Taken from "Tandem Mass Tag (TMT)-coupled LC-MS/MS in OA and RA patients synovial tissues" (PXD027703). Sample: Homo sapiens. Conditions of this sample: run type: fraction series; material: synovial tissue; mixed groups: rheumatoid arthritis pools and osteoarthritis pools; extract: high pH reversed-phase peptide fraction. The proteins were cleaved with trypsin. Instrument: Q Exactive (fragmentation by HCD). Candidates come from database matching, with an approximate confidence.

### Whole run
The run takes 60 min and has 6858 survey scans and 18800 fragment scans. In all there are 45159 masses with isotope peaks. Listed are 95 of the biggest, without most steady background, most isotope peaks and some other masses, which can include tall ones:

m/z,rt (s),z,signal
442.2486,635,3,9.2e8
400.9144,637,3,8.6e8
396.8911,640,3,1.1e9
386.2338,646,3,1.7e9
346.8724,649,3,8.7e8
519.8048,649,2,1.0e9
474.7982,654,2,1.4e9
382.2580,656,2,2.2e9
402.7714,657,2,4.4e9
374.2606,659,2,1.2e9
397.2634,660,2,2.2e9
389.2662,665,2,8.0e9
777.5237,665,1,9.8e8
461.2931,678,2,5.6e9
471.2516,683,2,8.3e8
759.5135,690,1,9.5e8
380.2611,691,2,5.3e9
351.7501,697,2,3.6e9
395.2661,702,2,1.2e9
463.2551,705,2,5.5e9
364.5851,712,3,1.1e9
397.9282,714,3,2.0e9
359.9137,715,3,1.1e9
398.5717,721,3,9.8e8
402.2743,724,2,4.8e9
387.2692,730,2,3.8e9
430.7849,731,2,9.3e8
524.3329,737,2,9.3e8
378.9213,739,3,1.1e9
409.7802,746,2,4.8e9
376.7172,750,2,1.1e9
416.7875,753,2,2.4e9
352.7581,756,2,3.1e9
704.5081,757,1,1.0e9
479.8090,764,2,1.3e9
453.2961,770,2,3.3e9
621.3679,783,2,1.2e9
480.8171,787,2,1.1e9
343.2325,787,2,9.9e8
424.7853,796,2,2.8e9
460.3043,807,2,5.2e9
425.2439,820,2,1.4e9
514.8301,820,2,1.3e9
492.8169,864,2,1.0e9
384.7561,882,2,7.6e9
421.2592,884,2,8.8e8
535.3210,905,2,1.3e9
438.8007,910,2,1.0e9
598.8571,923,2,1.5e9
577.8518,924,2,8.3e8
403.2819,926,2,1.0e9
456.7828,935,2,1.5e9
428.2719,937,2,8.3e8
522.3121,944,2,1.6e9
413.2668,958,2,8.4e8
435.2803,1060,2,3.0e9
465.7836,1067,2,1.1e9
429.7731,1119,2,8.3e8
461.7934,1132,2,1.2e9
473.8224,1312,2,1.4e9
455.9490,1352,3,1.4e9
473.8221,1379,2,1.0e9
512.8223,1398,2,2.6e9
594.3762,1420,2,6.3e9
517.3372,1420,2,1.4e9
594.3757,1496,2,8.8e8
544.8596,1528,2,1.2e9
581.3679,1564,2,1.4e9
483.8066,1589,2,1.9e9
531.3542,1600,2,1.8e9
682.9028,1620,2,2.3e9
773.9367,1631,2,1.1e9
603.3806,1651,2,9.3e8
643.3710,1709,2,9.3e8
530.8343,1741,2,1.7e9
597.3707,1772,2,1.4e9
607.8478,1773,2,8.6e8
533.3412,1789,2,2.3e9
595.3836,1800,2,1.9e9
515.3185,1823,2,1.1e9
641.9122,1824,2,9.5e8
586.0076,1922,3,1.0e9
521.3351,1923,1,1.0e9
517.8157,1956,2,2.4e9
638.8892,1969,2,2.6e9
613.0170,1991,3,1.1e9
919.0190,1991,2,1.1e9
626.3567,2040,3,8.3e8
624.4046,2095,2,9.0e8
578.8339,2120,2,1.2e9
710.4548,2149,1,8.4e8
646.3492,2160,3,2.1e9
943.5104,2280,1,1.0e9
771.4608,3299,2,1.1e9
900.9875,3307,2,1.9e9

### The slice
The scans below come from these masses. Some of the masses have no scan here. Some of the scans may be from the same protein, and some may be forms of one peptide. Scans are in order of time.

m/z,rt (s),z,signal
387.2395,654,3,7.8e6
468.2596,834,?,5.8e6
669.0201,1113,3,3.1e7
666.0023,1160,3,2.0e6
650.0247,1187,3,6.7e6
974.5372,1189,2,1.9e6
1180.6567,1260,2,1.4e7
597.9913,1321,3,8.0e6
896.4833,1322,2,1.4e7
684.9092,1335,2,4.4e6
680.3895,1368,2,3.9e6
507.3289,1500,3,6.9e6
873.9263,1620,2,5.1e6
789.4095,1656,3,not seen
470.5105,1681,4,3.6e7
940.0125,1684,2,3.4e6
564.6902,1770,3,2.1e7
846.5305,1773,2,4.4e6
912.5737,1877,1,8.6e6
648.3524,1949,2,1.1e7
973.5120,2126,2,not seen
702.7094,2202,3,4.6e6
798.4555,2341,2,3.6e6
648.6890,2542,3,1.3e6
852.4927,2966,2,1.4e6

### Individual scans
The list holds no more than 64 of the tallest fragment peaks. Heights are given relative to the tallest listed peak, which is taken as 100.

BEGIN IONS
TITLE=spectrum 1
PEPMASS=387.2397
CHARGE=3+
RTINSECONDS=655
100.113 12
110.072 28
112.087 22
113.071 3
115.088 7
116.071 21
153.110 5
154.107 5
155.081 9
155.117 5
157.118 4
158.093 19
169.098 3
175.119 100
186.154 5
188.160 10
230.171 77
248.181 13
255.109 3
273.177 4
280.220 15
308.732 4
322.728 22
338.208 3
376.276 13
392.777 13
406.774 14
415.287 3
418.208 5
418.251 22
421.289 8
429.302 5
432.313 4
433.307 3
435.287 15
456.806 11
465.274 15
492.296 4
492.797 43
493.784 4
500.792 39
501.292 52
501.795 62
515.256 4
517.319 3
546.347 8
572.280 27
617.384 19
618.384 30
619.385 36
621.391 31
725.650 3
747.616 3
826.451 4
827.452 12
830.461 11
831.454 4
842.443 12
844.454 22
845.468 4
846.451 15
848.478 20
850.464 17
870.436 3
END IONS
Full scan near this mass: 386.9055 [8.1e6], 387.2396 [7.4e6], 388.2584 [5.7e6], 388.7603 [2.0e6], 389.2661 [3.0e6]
Plausible peptides:
* (tmt)-K(tmt)GPAGDR picked at isotope +1, almost certain
Peak annotations:
mz,ion
175.119,y1
230.171,cleaved tag
492.797,b6^2
572.280,y6
112.087,Imm-R-NH3
322.728,b2^2
158.093,y1-NH3
435.287,b5^2
406.774,b4^2
418.208,y4
515.256,y5

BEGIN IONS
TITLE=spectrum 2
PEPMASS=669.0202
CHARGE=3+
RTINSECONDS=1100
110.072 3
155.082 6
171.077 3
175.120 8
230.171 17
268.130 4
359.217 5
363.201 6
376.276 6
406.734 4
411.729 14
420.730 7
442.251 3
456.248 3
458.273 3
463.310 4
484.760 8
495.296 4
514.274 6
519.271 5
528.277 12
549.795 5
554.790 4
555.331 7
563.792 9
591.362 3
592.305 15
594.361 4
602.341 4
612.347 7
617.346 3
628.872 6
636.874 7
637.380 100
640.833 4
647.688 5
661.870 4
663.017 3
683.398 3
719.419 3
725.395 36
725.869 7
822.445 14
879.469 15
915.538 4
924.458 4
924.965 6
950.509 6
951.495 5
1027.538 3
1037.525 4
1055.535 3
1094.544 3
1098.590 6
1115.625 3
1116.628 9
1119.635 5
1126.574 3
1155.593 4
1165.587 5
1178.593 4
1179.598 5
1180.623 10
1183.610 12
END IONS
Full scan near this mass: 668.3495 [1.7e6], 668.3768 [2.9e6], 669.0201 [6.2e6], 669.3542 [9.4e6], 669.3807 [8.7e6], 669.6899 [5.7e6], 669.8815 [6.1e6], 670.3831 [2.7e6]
Plausible peptides:
* (tmt)-RGPNGEAGSAGPP(ox)GPP(ox)GLR, more likely than not
Peak annotations:
mz,ion
725.395,y7
230.171,cleaved tag
592.305,b11^2
879.469,y9
411.729,y8^2
822.445,y8
528.277,b9^2
1183.610,b11
563.792,b10^2
175.120,y1
484.760,b8^2
612.347,y6
420.730,b6^2
555.331,y5
725.869,b14^2
363.201,y7^2
1098.590,a10
950.509,y10
155.082,internal GP
519.271,y11^2
1165.587,y13
951.495,b8-NH3
554.790,b10-H2O^2
268.130,internal GPP(ox)
640.833,b12^2
171.077,internal P(ox)G
1055.535,b9
456.248,b7^2
458.273,y4
1126.574,b10
663.017,precursor-H2O^3

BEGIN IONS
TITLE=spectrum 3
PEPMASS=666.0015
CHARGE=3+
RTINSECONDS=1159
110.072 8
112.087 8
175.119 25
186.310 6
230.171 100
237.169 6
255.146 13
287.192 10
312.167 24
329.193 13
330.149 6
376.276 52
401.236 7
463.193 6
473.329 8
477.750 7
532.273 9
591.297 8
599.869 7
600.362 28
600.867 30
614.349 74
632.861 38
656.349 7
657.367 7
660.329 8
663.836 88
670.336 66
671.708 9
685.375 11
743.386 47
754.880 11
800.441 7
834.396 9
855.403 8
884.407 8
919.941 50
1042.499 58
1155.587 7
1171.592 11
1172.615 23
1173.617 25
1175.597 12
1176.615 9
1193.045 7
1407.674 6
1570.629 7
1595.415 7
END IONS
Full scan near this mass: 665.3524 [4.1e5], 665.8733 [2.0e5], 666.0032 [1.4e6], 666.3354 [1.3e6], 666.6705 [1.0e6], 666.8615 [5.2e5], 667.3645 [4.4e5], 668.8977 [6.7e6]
Plausible peptides:
* (tmt)-GPNGDAGRP(ox)GEP(ox)GLMGPR, less likely
* (tmt)-GPNGDAGRP(ox)GEPGLM(ox)GPR, less likely
These differ only in where the modification sits.
Peak annotations under the best match:
mz,ion
230.171,cleaved tag
663.836,y13^2
670.336,b5
1042.499,y10
743.386,y7
175.119,y1
312.167,y3-NH3
329.193,y3
255.146,y2-NH3
287.192,b1
834.396,b15^2
855.403,y17^2
112.087,Imm-R-NH3
660.329,precursor-NH3^3
477.750,b8^2

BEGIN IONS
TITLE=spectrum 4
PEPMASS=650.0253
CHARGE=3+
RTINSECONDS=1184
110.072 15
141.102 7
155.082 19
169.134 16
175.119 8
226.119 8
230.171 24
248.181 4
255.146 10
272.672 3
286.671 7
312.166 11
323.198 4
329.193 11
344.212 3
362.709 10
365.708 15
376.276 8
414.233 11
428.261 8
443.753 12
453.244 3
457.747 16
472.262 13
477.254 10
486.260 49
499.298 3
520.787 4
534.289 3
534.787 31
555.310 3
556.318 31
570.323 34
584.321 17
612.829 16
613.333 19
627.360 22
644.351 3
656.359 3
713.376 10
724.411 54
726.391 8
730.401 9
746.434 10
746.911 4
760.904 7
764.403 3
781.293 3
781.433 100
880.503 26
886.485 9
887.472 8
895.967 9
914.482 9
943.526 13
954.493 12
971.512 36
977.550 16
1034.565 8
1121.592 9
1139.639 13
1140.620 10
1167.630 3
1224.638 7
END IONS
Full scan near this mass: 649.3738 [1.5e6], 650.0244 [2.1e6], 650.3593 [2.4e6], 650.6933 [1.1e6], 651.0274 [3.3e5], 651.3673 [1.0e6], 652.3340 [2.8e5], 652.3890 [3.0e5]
Plausible peptides:
* (tmt)-RGETGPSGPVGPAGAVGPR, almost certain
Peak annotations:
mz,ion
781.433,y9
724.411,y8
486.260,b8^2
971.512,b8
534.787,b9^2
556.318,y6
880.503,y10
230.171,cleaved tag
627.360,y7
155.082,internal GP
613.333,b11^2+i
584.321,b10^2
457.747,b7^2
977.550,y11
612.829,b11^2
365.708,b5^2
1139.639,a10
954.493,b8-NH3
329.193,y3
414.233,b6^2
312.166,y3-NH3
477.254,b8-H2O^2
713.376,b5-NH3
362.709,y8^2
255.146,y2-NH3
1121.592,y13
914.482,b7
730.401,b5
428.261,y4
175.119,y1
1034.565,y12
887.472,b18^2
226.119,internal GPA
1224.638,b11
286.671,b3^2
760.904,b15^2
1167.630,b10
555.310,b3-NH3
644.351,precursor-NH3^3
656.359,b4-NH3
764.403,y9-NH3
499.298,y5
453.244,internal PAGAVG

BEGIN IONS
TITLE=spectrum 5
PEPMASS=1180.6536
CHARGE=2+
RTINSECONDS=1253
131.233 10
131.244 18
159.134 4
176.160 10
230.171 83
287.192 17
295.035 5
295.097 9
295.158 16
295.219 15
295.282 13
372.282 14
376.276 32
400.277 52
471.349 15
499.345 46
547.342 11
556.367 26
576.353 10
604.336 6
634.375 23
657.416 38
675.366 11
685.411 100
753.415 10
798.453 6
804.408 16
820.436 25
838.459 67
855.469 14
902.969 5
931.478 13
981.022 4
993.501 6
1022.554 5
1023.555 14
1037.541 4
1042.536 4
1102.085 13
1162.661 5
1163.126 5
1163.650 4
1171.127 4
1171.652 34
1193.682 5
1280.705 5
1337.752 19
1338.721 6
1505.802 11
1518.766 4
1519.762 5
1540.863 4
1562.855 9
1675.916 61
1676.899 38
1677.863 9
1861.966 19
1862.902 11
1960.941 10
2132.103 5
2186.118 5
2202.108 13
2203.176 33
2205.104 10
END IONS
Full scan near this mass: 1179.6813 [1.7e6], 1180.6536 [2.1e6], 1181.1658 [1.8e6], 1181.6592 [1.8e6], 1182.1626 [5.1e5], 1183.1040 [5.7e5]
Plausible peptides: no reliable match

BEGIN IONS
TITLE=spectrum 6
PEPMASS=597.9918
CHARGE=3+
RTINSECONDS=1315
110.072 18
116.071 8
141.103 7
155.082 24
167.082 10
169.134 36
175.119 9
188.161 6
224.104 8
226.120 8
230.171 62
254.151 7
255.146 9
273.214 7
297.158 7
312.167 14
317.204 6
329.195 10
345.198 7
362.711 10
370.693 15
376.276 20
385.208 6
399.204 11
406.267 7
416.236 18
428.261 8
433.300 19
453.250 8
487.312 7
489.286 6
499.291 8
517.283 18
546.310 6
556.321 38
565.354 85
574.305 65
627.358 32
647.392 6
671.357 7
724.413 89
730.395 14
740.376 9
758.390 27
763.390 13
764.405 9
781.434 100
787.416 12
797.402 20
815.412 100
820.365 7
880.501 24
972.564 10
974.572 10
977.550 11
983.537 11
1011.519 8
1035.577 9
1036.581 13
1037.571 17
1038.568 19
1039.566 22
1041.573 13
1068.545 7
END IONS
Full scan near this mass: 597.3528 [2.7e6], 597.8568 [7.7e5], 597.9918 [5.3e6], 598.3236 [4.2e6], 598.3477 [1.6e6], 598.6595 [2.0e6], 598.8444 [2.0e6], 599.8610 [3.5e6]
Compared with scan 4, the neutral mass is about 156.10 Da lighter. Recurring here: that scan's y4, y6, y7, y8, y8^2, y9, y10 and y11. Moved by the same mass: scan 4's b5 to 574.305 (b4 here), b7 to 758.390 (b6 here), b8 to 815.412 (b7 here), b11 to 1068.545 (b10 here).
Plausible peptides:
* (tmt)-GETGPSGPVGPAGAVGPR, almost certain
Peak annotations:
mz,ion
781.434,y9
815.412,b7
724.413,y8
574.305,b4
230.171,cleaved tag
556.321,y6
627.358,y7
758.390,b6
880.501,y10
155.082,internal GP
797.402,b7-H2O
517.283,b3
416.236,b2
312.167,y3-NH3
730.395,a6
787.416,a7
977.550,y11
362.711,y8^2
329.195,y3
764.405,y9-NH3
255.146,y2-NH3
175.119,y1
740.376,b6-H2O
226.120,internal GPA
428.261,y4
297.158,internal PAGA
1068.545,b10
254.151,internal GPV
671.357,b5
546.310,a4
489.286,y11^2

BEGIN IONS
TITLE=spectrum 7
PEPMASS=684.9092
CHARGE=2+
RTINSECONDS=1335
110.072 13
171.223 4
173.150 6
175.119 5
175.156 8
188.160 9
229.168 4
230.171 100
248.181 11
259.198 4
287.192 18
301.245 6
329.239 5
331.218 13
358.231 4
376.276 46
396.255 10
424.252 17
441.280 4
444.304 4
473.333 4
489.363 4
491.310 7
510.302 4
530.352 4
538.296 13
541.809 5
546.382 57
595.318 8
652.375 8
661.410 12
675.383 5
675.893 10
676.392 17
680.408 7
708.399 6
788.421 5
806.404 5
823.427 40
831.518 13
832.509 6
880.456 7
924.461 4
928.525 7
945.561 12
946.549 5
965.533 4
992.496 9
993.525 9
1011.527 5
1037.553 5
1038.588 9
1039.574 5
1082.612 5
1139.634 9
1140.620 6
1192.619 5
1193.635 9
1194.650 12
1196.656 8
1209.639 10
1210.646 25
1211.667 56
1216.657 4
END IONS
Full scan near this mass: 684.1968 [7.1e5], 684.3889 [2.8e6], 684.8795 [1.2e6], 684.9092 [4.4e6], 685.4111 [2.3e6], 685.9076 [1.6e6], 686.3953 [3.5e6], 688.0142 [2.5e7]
Plausible peptides:
* (tmt)-GHNGLDGLK(tmt), highly likely
Peak annotations:
mz,ion
230.171,cleaved tag
546.382,y3
376.276,y1
823.427,b6
287.192,b1
676.392,precursor-NH3^2
424.252,b2
110.072,Imm-H
831.518,y6
538.296,b3
945.561,y7
661.410,y4
396.255,a2
675.893,precursor-H2O^2
993.525,b8
595.318,b4
680.408,a5
880.456,b7
928.525,y7-NH3
708.399,b5
541.809,y8^2
1082.612,y8
806.404,b6-NH3
510.302,a3
259.198,a1
489.363,y2
965.533,a8

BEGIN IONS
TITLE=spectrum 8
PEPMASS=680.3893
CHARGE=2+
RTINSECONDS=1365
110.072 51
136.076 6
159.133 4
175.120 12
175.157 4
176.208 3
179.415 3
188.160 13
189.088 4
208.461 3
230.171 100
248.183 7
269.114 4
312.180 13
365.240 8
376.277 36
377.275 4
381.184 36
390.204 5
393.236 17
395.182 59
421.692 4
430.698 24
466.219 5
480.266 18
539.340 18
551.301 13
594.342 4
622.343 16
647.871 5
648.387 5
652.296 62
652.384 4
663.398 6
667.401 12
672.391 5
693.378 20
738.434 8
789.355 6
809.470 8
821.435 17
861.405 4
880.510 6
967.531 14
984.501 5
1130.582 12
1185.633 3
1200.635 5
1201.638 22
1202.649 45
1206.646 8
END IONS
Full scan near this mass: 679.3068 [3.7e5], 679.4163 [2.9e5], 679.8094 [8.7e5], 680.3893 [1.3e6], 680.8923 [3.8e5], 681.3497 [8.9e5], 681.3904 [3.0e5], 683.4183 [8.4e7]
Plausible peptides:
* (tmt)-YSAAAQYK(tmt), almost certain
Peak annotations:
mz,ion
230.171,cleaved tag
376.277,y1
693.378,b5
480.266,b2
539.340,y2
393.236,b1
821.435,b6
622.343,b4
967.531,y7
551.301,b3
667.401,y3
738.434,y4
365.240,a1
809.470,y5
880.510,y6
136.076,Imm-Y
984.501,b7
594.342,a4

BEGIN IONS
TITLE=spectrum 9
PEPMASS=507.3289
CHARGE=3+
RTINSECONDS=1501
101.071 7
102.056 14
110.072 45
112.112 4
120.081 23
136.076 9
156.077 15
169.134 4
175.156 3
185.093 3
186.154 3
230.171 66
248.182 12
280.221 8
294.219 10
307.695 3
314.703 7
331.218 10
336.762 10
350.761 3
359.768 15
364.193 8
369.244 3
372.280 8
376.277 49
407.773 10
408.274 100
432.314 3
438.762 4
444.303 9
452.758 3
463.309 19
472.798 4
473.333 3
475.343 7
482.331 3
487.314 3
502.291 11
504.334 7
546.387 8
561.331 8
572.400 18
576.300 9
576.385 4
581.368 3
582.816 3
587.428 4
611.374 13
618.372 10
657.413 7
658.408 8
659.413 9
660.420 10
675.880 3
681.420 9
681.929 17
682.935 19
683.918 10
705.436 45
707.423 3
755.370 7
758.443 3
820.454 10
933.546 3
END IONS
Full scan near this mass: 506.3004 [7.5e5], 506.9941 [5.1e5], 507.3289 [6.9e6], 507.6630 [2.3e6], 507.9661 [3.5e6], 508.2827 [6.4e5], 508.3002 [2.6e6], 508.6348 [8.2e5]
Plausible peptides:
* (tmt)-K(tmt)LN(deam)EISK(tmt), highly likely
Peak annotations:
mz,ion
408.274,b3^2
230.171,cleaved tag
376.277,y1
705.436,y4
463.309,y2
102.056,Imm-E
294.219,b1^2
587.428,b1
472.798,b4^2
350.761,b2^2
933.546,y6

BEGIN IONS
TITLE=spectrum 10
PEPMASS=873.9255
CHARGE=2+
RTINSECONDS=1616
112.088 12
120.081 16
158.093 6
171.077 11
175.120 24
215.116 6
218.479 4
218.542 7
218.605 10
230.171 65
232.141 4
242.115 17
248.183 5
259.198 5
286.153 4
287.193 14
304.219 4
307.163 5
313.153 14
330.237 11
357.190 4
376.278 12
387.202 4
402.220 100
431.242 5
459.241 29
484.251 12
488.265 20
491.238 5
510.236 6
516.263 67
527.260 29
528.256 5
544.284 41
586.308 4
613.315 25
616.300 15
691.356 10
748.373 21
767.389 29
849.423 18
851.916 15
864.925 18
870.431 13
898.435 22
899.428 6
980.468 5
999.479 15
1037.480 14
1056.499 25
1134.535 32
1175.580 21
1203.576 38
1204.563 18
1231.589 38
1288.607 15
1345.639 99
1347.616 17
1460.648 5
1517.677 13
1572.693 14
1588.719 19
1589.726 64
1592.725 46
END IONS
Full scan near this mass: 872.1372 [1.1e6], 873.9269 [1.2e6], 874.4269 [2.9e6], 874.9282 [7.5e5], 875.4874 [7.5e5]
Plausible peptides:
* (tmt)-GDGGPPGMTGFP(ox)GAAGR, almost certain
Peak annotations:
mz,ion
402.220,b2
1345.639,y15
516.263,b4
230.171,cleaved tag
544.284,y6
1203.576,b11
1231.589,y13
1134.535,y12
527.260,y6-NH3
459.241,b3
767.389,b7
1056.499,b10
613.315,b5
175.120,y1
898.435,b8
1175.580,a11
748.373,y8
488.265,a4
849.423,y9
864.925,precursor-H2O^2
242.115,internal P(ox)GA
120.081,Imm-F
1288.607,y14
999.479,b9
616.300,y13^2
287.193,b1
1037.480,y11
313.153,internal P(ox)GAA
870.431,a8
112.088,Imm-R-NH3
171.077,internal P(ox)G
691.356,y7
158.093,y1-NH3
215.116,y2-NH3
510.236,y11-H2O^2
1460.648,y16
431.242,y5
259.198,a1
980.468,y10
232.141,y2
357.190,y4-NH3
286.153,y3-NH3

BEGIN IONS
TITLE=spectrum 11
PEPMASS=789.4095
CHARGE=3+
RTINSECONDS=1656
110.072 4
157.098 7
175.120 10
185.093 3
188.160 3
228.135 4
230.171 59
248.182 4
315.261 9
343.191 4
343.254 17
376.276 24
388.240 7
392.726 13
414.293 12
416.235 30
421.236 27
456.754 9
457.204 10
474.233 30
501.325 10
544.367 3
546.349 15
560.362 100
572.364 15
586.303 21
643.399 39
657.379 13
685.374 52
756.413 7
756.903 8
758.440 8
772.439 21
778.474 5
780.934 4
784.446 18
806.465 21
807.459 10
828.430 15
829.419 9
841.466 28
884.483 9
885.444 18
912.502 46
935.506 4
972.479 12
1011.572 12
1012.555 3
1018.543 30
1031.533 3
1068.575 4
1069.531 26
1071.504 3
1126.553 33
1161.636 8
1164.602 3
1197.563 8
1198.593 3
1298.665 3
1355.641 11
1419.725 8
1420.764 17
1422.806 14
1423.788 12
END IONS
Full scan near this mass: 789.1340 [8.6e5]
Plausible peptides:
* (tmt)-GEP(ox)GVVGAVGTAGPSGPSGLP(ox)GER, more likely than not
Peak annotations:
mz,ion
230.171,cleaved tag
685.374,b5
912.502,b8
1126.553,y12
416.235,b2
474.233,y4
841.466,b7
1069.531,y11
586.303,b4
784.446,b6
885.444,y9
828.430,y8
657.379,a5
1011.572,b9
972.479,y10
175.120,y1
457.204,y4-NH3
388.240,a2
228.135,internal VGA

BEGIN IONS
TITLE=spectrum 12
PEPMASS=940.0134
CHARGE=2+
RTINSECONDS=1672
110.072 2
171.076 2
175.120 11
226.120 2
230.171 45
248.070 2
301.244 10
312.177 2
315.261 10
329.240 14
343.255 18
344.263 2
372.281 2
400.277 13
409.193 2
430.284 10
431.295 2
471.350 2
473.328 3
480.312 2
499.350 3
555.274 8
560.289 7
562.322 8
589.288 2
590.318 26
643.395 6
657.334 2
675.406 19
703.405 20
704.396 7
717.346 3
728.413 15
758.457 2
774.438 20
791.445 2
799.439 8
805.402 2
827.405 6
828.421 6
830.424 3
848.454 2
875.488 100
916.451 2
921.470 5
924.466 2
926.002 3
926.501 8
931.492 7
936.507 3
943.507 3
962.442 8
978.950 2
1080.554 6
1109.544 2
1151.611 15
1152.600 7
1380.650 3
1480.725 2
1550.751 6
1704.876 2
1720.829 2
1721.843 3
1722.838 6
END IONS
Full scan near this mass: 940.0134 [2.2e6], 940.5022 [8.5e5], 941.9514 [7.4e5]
Plausible peptides:
* (tmt)-VAVNDAHLLQYNHR, almost certain
Peak annotations:
mz,ion
230.171,cleaved tag
1151.611,y9
728.413,b5
329.240,b1
400.277,b2
175.120,y1
301.244,a1
926.501,y7-NH3
799.439,b6
931.492,precursor-NH3^2
1550.751,y13
1080.554,y8
830.424,y6
499.350,b3
1380.650,y11
943.507,y7
717.346,y5
936.507,b7
589.288,y4
110.072,Imm-H
1704.876,b13
409.193,y3-NH3
312.177,y2
471.350,a3
372.281,a2

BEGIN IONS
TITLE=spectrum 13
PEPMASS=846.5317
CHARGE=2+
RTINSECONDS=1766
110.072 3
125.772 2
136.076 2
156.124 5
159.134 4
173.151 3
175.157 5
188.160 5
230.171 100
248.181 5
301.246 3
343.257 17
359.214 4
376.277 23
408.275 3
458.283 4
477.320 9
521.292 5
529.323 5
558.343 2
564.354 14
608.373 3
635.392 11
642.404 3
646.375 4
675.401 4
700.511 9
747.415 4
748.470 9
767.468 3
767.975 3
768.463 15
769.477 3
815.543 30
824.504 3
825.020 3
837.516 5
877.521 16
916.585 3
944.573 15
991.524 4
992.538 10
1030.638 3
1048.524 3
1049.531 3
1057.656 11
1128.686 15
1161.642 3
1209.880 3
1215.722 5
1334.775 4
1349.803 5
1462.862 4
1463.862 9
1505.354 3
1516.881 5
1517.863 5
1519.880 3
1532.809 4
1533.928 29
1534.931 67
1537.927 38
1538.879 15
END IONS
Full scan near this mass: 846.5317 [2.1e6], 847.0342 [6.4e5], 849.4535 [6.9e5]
Plausible peptides:
* (tmt)-LK(tmt)DELASTK(tmt), almost certain
Peak annotations:
mz,ion
230.171,cleaved tag
815.543,b3
376.277,y1
343.257,b1
877.521,y6
944.573,b4
1128.686,b6
564.354,y3
635.392,y4
1057.656,b5
992.538,y7
748.470,y5
477.320,y2
700.511,b2
1215.722,b7
1349.803,y8
837.516,precursor-H2O^2
675.401,y8^2
916.585,a4
608.373,b7^2

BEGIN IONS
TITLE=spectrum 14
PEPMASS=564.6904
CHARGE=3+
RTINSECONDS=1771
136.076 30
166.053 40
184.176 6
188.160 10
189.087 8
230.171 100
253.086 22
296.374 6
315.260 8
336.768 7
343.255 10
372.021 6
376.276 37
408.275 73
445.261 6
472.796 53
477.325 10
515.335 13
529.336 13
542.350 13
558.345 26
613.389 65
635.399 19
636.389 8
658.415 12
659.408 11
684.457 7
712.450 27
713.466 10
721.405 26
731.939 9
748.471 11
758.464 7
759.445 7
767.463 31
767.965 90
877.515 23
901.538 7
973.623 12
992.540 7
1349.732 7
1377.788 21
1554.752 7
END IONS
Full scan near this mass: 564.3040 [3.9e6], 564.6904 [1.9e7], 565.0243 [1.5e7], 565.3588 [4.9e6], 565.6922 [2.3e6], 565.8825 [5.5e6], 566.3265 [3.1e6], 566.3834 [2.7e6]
The same neutral mass as scan 13, in a different charge state and at about the same time. Recurring here: that scan's b1, y1, y2, y4, y5, y6 and y7.
Plausible peptides:
* (tmt)-LK(tmt)DELASTK(tmt), almost certain
Peak annotations:
mz,ion
230.171,cleaved tag
408.275,b3^2
472.796,b4^2
376.276,y1
877.515,y6
635.399,y4
529.336,b5^2
748.471,y5
343.255,b1
477.325,y2
315.260,a1
992.540,y7

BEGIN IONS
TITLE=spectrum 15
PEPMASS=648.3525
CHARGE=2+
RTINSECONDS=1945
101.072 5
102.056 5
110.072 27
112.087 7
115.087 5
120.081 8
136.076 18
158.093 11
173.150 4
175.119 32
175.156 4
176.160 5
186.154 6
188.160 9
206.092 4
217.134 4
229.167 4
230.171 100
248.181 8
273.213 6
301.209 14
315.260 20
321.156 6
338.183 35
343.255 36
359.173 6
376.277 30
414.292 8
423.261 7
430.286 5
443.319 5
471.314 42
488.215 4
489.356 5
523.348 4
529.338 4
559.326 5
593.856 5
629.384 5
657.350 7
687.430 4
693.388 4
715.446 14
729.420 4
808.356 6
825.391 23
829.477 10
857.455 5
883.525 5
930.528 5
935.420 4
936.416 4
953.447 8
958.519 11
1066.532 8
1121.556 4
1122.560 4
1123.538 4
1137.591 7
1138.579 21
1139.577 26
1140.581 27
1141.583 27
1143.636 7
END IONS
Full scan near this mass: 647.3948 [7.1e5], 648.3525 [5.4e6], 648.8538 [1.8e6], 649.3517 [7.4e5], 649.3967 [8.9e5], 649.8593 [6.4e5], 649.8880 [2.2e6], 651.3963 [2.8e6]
Plausible peptides:
* (tmt)-LQPFNEYR, almost certain
Peak annotations:
mz,ion
230.171,cleaved tag
471.314,b2
343.255,b1
338.183,y2
175.119,y1
825.391,y6
315.260,a1
136.076,Imm-Y
158.093,y1-NH3
958.519,b6
829.477,b5
120.081,Imm-F
953.447,y7
112.087,Imm-R-NH3
321.156,y2-NH3
359.173,internal PFN
443.319,a2
930.528,a6
102.056,Imm-E
101.072,Imm-Q
488.215,internal PFNE
936.416,y7-NH3

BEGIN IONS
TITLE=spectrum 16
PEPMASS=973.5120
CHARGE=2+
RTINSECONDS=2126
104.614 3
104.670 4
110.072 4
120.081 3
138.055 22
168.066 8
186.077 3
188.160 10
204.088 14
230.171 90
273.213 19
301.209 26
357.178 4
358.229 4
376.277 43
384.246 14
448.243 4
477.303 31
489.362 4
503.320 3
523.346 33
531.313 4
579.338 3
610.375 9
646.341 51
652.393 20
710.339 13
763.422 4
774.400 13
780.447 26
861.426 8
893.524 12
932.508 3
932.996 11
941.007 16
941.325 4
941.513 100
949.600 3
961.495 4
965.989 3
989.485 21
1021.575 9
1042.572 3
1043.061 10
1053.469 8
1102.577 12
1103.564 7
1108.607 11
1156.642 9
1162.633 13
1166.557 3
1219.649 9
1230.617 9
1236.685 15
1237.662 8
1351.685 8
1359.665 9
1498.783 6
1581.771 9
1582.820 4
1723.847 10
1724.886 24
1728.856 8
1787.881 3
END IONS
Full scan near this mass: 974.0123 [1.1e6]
Plausible peptides:
* (tmt)-AM(ox)FDQSQIQEFK(tmt), almost certain
Peak annotations:
mz,ion
941.513,precursor-CH4SO^2
230.171,cleaved tag
646.341,b4-CH4SO
376.277,y1
523.346,y2
301.209,b1
780.447,y4
989.485,b7-CH4SO
652.393,y3
273.213,a1
1236.685,y8
384.246,b2-CH4SO
710.339,b4
774.400,b5-CH4SO
1102.577,b8-CH4SO
893.524,y5
1108.607,y7
1219.649,y8-NH3
1021.575,y6
1053.469,b7
1351.685,y9
861.426,b6-CH4SO
1498.783,y10
448.243,b2
763.422,y4-NH3
531.313,b3-CH4SO
1166.557,b8
120.081,Imm-F

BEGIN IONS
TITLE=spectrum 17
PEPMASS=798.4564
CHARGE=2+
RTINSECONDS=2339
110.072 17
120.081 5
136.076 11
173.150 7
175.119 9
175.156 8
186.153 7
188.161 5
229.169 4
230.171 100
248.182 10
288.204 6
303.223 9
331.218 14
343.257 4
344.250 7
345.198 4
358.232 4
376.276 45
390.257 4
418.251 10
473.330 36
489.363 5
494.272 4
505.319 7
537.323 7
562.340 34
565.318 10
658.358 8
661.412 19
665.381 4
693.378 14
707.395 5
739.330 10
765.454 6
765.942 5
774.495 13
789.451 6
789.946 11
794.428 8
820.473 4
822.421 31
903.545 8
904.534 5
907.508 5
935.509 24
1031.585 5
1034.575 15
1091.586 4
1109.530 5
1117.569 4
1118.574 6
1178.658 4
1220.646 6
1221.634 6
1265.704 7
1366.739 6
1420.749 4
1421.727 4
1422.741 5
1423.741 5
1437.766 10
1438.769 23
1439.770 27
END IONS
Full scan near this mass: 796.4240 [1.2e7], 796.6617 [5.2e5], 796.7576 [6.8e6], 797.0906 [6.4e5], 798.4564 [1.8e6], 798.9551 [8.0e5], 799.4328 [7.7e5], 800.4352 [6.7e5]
Plausible peptides:
* (tmt)-TSFQELVGEK(tmt), almost certain
Peak annotations:
mz,ion
230.171,cleaved tag
376.276,y1
562.340,y3
822.421,b5
935.509,b6
661.412,y4
1034.575,b7
693.378,b4
331.218,b1
774.495,y5
789.946,precursor-NH3^2
418.251,b2
565.318,b3
303.223,a1
794.428,a5
903.545,y6
1265.704,y9
505.319,y2
537.323,a3
789.451,precursor-H2O^2
1220.646,b9
1031.585,y7
120.081,Imm-F
907.508,a6
1178.658,y8
390.257,a2
665.381,a4
1091.586,b8

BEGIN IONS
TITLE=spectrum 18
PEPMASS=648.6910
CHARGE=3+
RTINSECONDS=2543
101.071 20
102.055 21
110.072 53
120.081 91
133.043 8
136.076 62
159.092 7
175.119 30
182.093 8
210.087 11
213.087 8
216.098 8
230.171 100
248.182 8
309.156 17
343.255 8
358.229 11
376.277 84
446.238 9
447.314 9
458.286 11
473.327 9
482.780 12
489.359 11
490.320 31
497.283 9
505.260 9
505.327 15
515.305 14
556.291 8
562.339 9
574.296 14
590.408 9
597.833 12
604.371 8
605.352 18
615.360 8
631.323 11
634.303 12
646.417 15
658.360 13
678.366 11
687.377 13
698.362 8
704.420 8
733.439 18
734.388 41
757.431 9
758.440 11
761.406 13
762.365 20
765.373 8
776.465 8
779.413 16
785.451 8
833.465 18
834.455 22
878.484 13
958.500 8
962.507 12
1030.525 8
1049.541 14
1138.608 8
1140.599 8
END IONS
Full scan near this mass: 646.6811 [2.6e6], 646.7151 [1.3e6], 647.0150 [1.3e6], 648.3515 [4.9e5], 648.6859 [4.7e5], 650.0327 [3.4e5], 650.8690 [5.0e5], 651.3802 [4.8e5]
Plausible peptides:
* (tmt)-FLDEVQSYSGVNK(tmt), almost certain
Peak annotations:
mz,ion
230.171,cleaved tag
120.081,Imm-F
376.277,y1
136.076,Imm-Y
734.388,b4
490.320,b2
102.055,Imm-E
101.071,Imm-Q
833.465,b5
733.439,y5
605.352,b3
646.417,y4
878.484,y6-H2O
556.291,y8^2
1030.525,b7-H2O

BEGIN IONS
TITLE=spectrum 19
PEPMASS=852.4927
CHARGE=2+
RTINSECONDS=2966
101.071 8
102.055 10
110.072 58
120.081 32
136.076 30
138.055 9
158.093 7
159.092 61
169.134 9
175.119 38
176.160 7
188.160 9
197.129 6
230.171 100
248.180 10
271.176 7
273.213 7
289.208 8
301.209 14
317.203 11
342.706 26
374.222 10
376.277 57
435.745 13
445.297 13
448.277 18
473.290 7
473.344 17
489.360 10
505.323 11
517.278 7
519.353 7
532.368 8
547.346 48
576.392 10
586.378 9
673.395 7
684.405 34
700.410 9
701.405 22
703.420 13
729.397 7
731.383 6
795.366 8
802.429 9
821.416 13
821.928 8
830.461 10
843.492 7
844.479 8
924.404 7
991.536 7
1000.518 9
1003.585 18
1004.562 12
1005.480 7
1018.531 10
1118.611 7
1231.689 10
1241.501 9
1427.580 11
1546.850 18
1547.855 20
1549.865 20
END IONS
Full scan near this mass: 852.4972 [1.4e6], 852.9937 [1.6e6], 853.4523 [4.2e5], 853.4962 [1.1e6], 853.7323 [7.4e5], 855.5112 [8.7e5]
Plausible peptides:
* (tmt)-SGVLDESTIATILR, almost certain
Peak annotations:
mz,ion
230.171,cleaved tag
175.119,y1
701.405,b5
1003.585,y9
445.297,a3
317.203,b1
830.461,b6
1018.531,b8
1231.689,y11
374.222,b2
102.055,Imm-E
1000.518,b8-H2O
586.378,b4
289.208,a1
1118.611,y10
158.093,y1-NH3
473.290,b3
843.492,precursor-H2O^2
271.176,y2-NH3

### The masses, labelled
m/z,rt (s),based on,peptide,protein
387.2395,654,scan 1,(tmt)-K(tmt)GPAGDR picked at isotope +1,COL1A2
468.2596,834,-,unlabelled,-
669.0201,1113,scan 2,(tmt)-RGPNGEAGSAGPP(ox)GPP(ox)GLR (uncertain),"COL1A2, if the peptide is right"
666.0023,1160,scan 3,(tmt)-GPNGDAGRP(ox)GEP(ox)GLMGPR (only a guess),"COL1A2, if the peptide is right"
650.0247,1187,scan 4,(tmt)-RGETGPSGPVGPAGAVGPR,COL1A2
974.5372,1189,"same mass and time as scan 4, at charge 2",(tmt)-RGETGPSGPVGPAGAVGPR,COL1A2
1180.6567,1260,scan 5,unlabelled,-
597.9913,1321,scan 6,(tmt)-GETGPSGPVGPAGAVGPR,COL1A2
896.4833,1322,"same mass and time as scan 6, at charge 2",(tmt)-GETGPSGPVGPAGAVGPR,COL1A2
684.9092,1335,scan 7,(tmt)-GHNGLDGLK(tmt),COL1A2
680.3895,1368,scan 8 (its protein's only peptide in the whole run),(tmt)-YSAAAQYK(tmt),RNASE6 (rests on one peptide)
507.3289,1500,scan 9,(tmt)-K(tmt)LN(deam)EISK(tmt),LGALS3 (or a close relative)
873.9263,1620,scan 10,(tmt)-GDGGPPGMTGFP(ox)GAAGR,COL1A2
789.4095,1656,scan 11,(tmt)-GEP(ox)GVVGAVGTAGPSGPSGLP(ox)GER (uncertain),"COL1A2, if the peptide is right"
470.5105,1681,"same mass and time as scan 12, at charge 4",(tmt)-VAVNDAHLLQYNHR,LGALS3
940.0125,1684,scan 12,(tmt)-VAVNDAHLLQYNHR,LGALS3
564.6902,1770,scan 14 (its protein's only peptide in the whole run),(tmt)-LK(tmt)DELASTK(tmt),BCAP31 (rests on one peptide)
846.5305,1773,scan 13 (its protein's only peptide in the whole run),(tmt)-LK(tmt)DELASTK(tmt),BCAP31 (rests on one peptide)
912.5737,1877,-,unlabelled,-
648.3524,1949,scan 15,(tmt)-LQPFNEYR,PTGS1
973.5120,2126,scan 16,(tmt)-AM(ox)FDQSQIQEFK(tmt),MYL9 (or a close relative)
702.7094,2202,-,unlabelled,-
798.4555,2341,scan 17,(tmt)-TSFQELVGEK(tmt),PTGS1
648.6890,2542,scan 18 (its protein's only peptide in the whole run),(tmt)-FLDEVQSYSGVNK(tmt),ARHGAP24 (rests on one peptide)
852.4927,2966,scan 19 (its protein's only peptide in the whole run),(tmt)-SGVLDESTIATILR,OXSR1 (rests on one peptide)

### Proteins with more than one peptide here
- Scans 1, 4, 6, 7 and 10: 5 peptides of Collagen alpha-2(I) chain (COL1A2, P08123). These scans cover residues 32-38, 181-189, 778-794 and 978-996 of its 1366 residues. Scans 2, 3 and 11 may belong here too.
- Scans 9 and 12: 2 peptides of Galectin-3 (LGALS3, P17931). These scans cover residues 211-224 and 227-233 of its 250 residues. 1 of the peptides could also come from a close relative.
- Scans 15 and 17: 2 peptides of Prostaglandin G/H synthase 1 (PTGS1, P23219). These scans cover residues 459-466 and 475-484 of its 599 residues.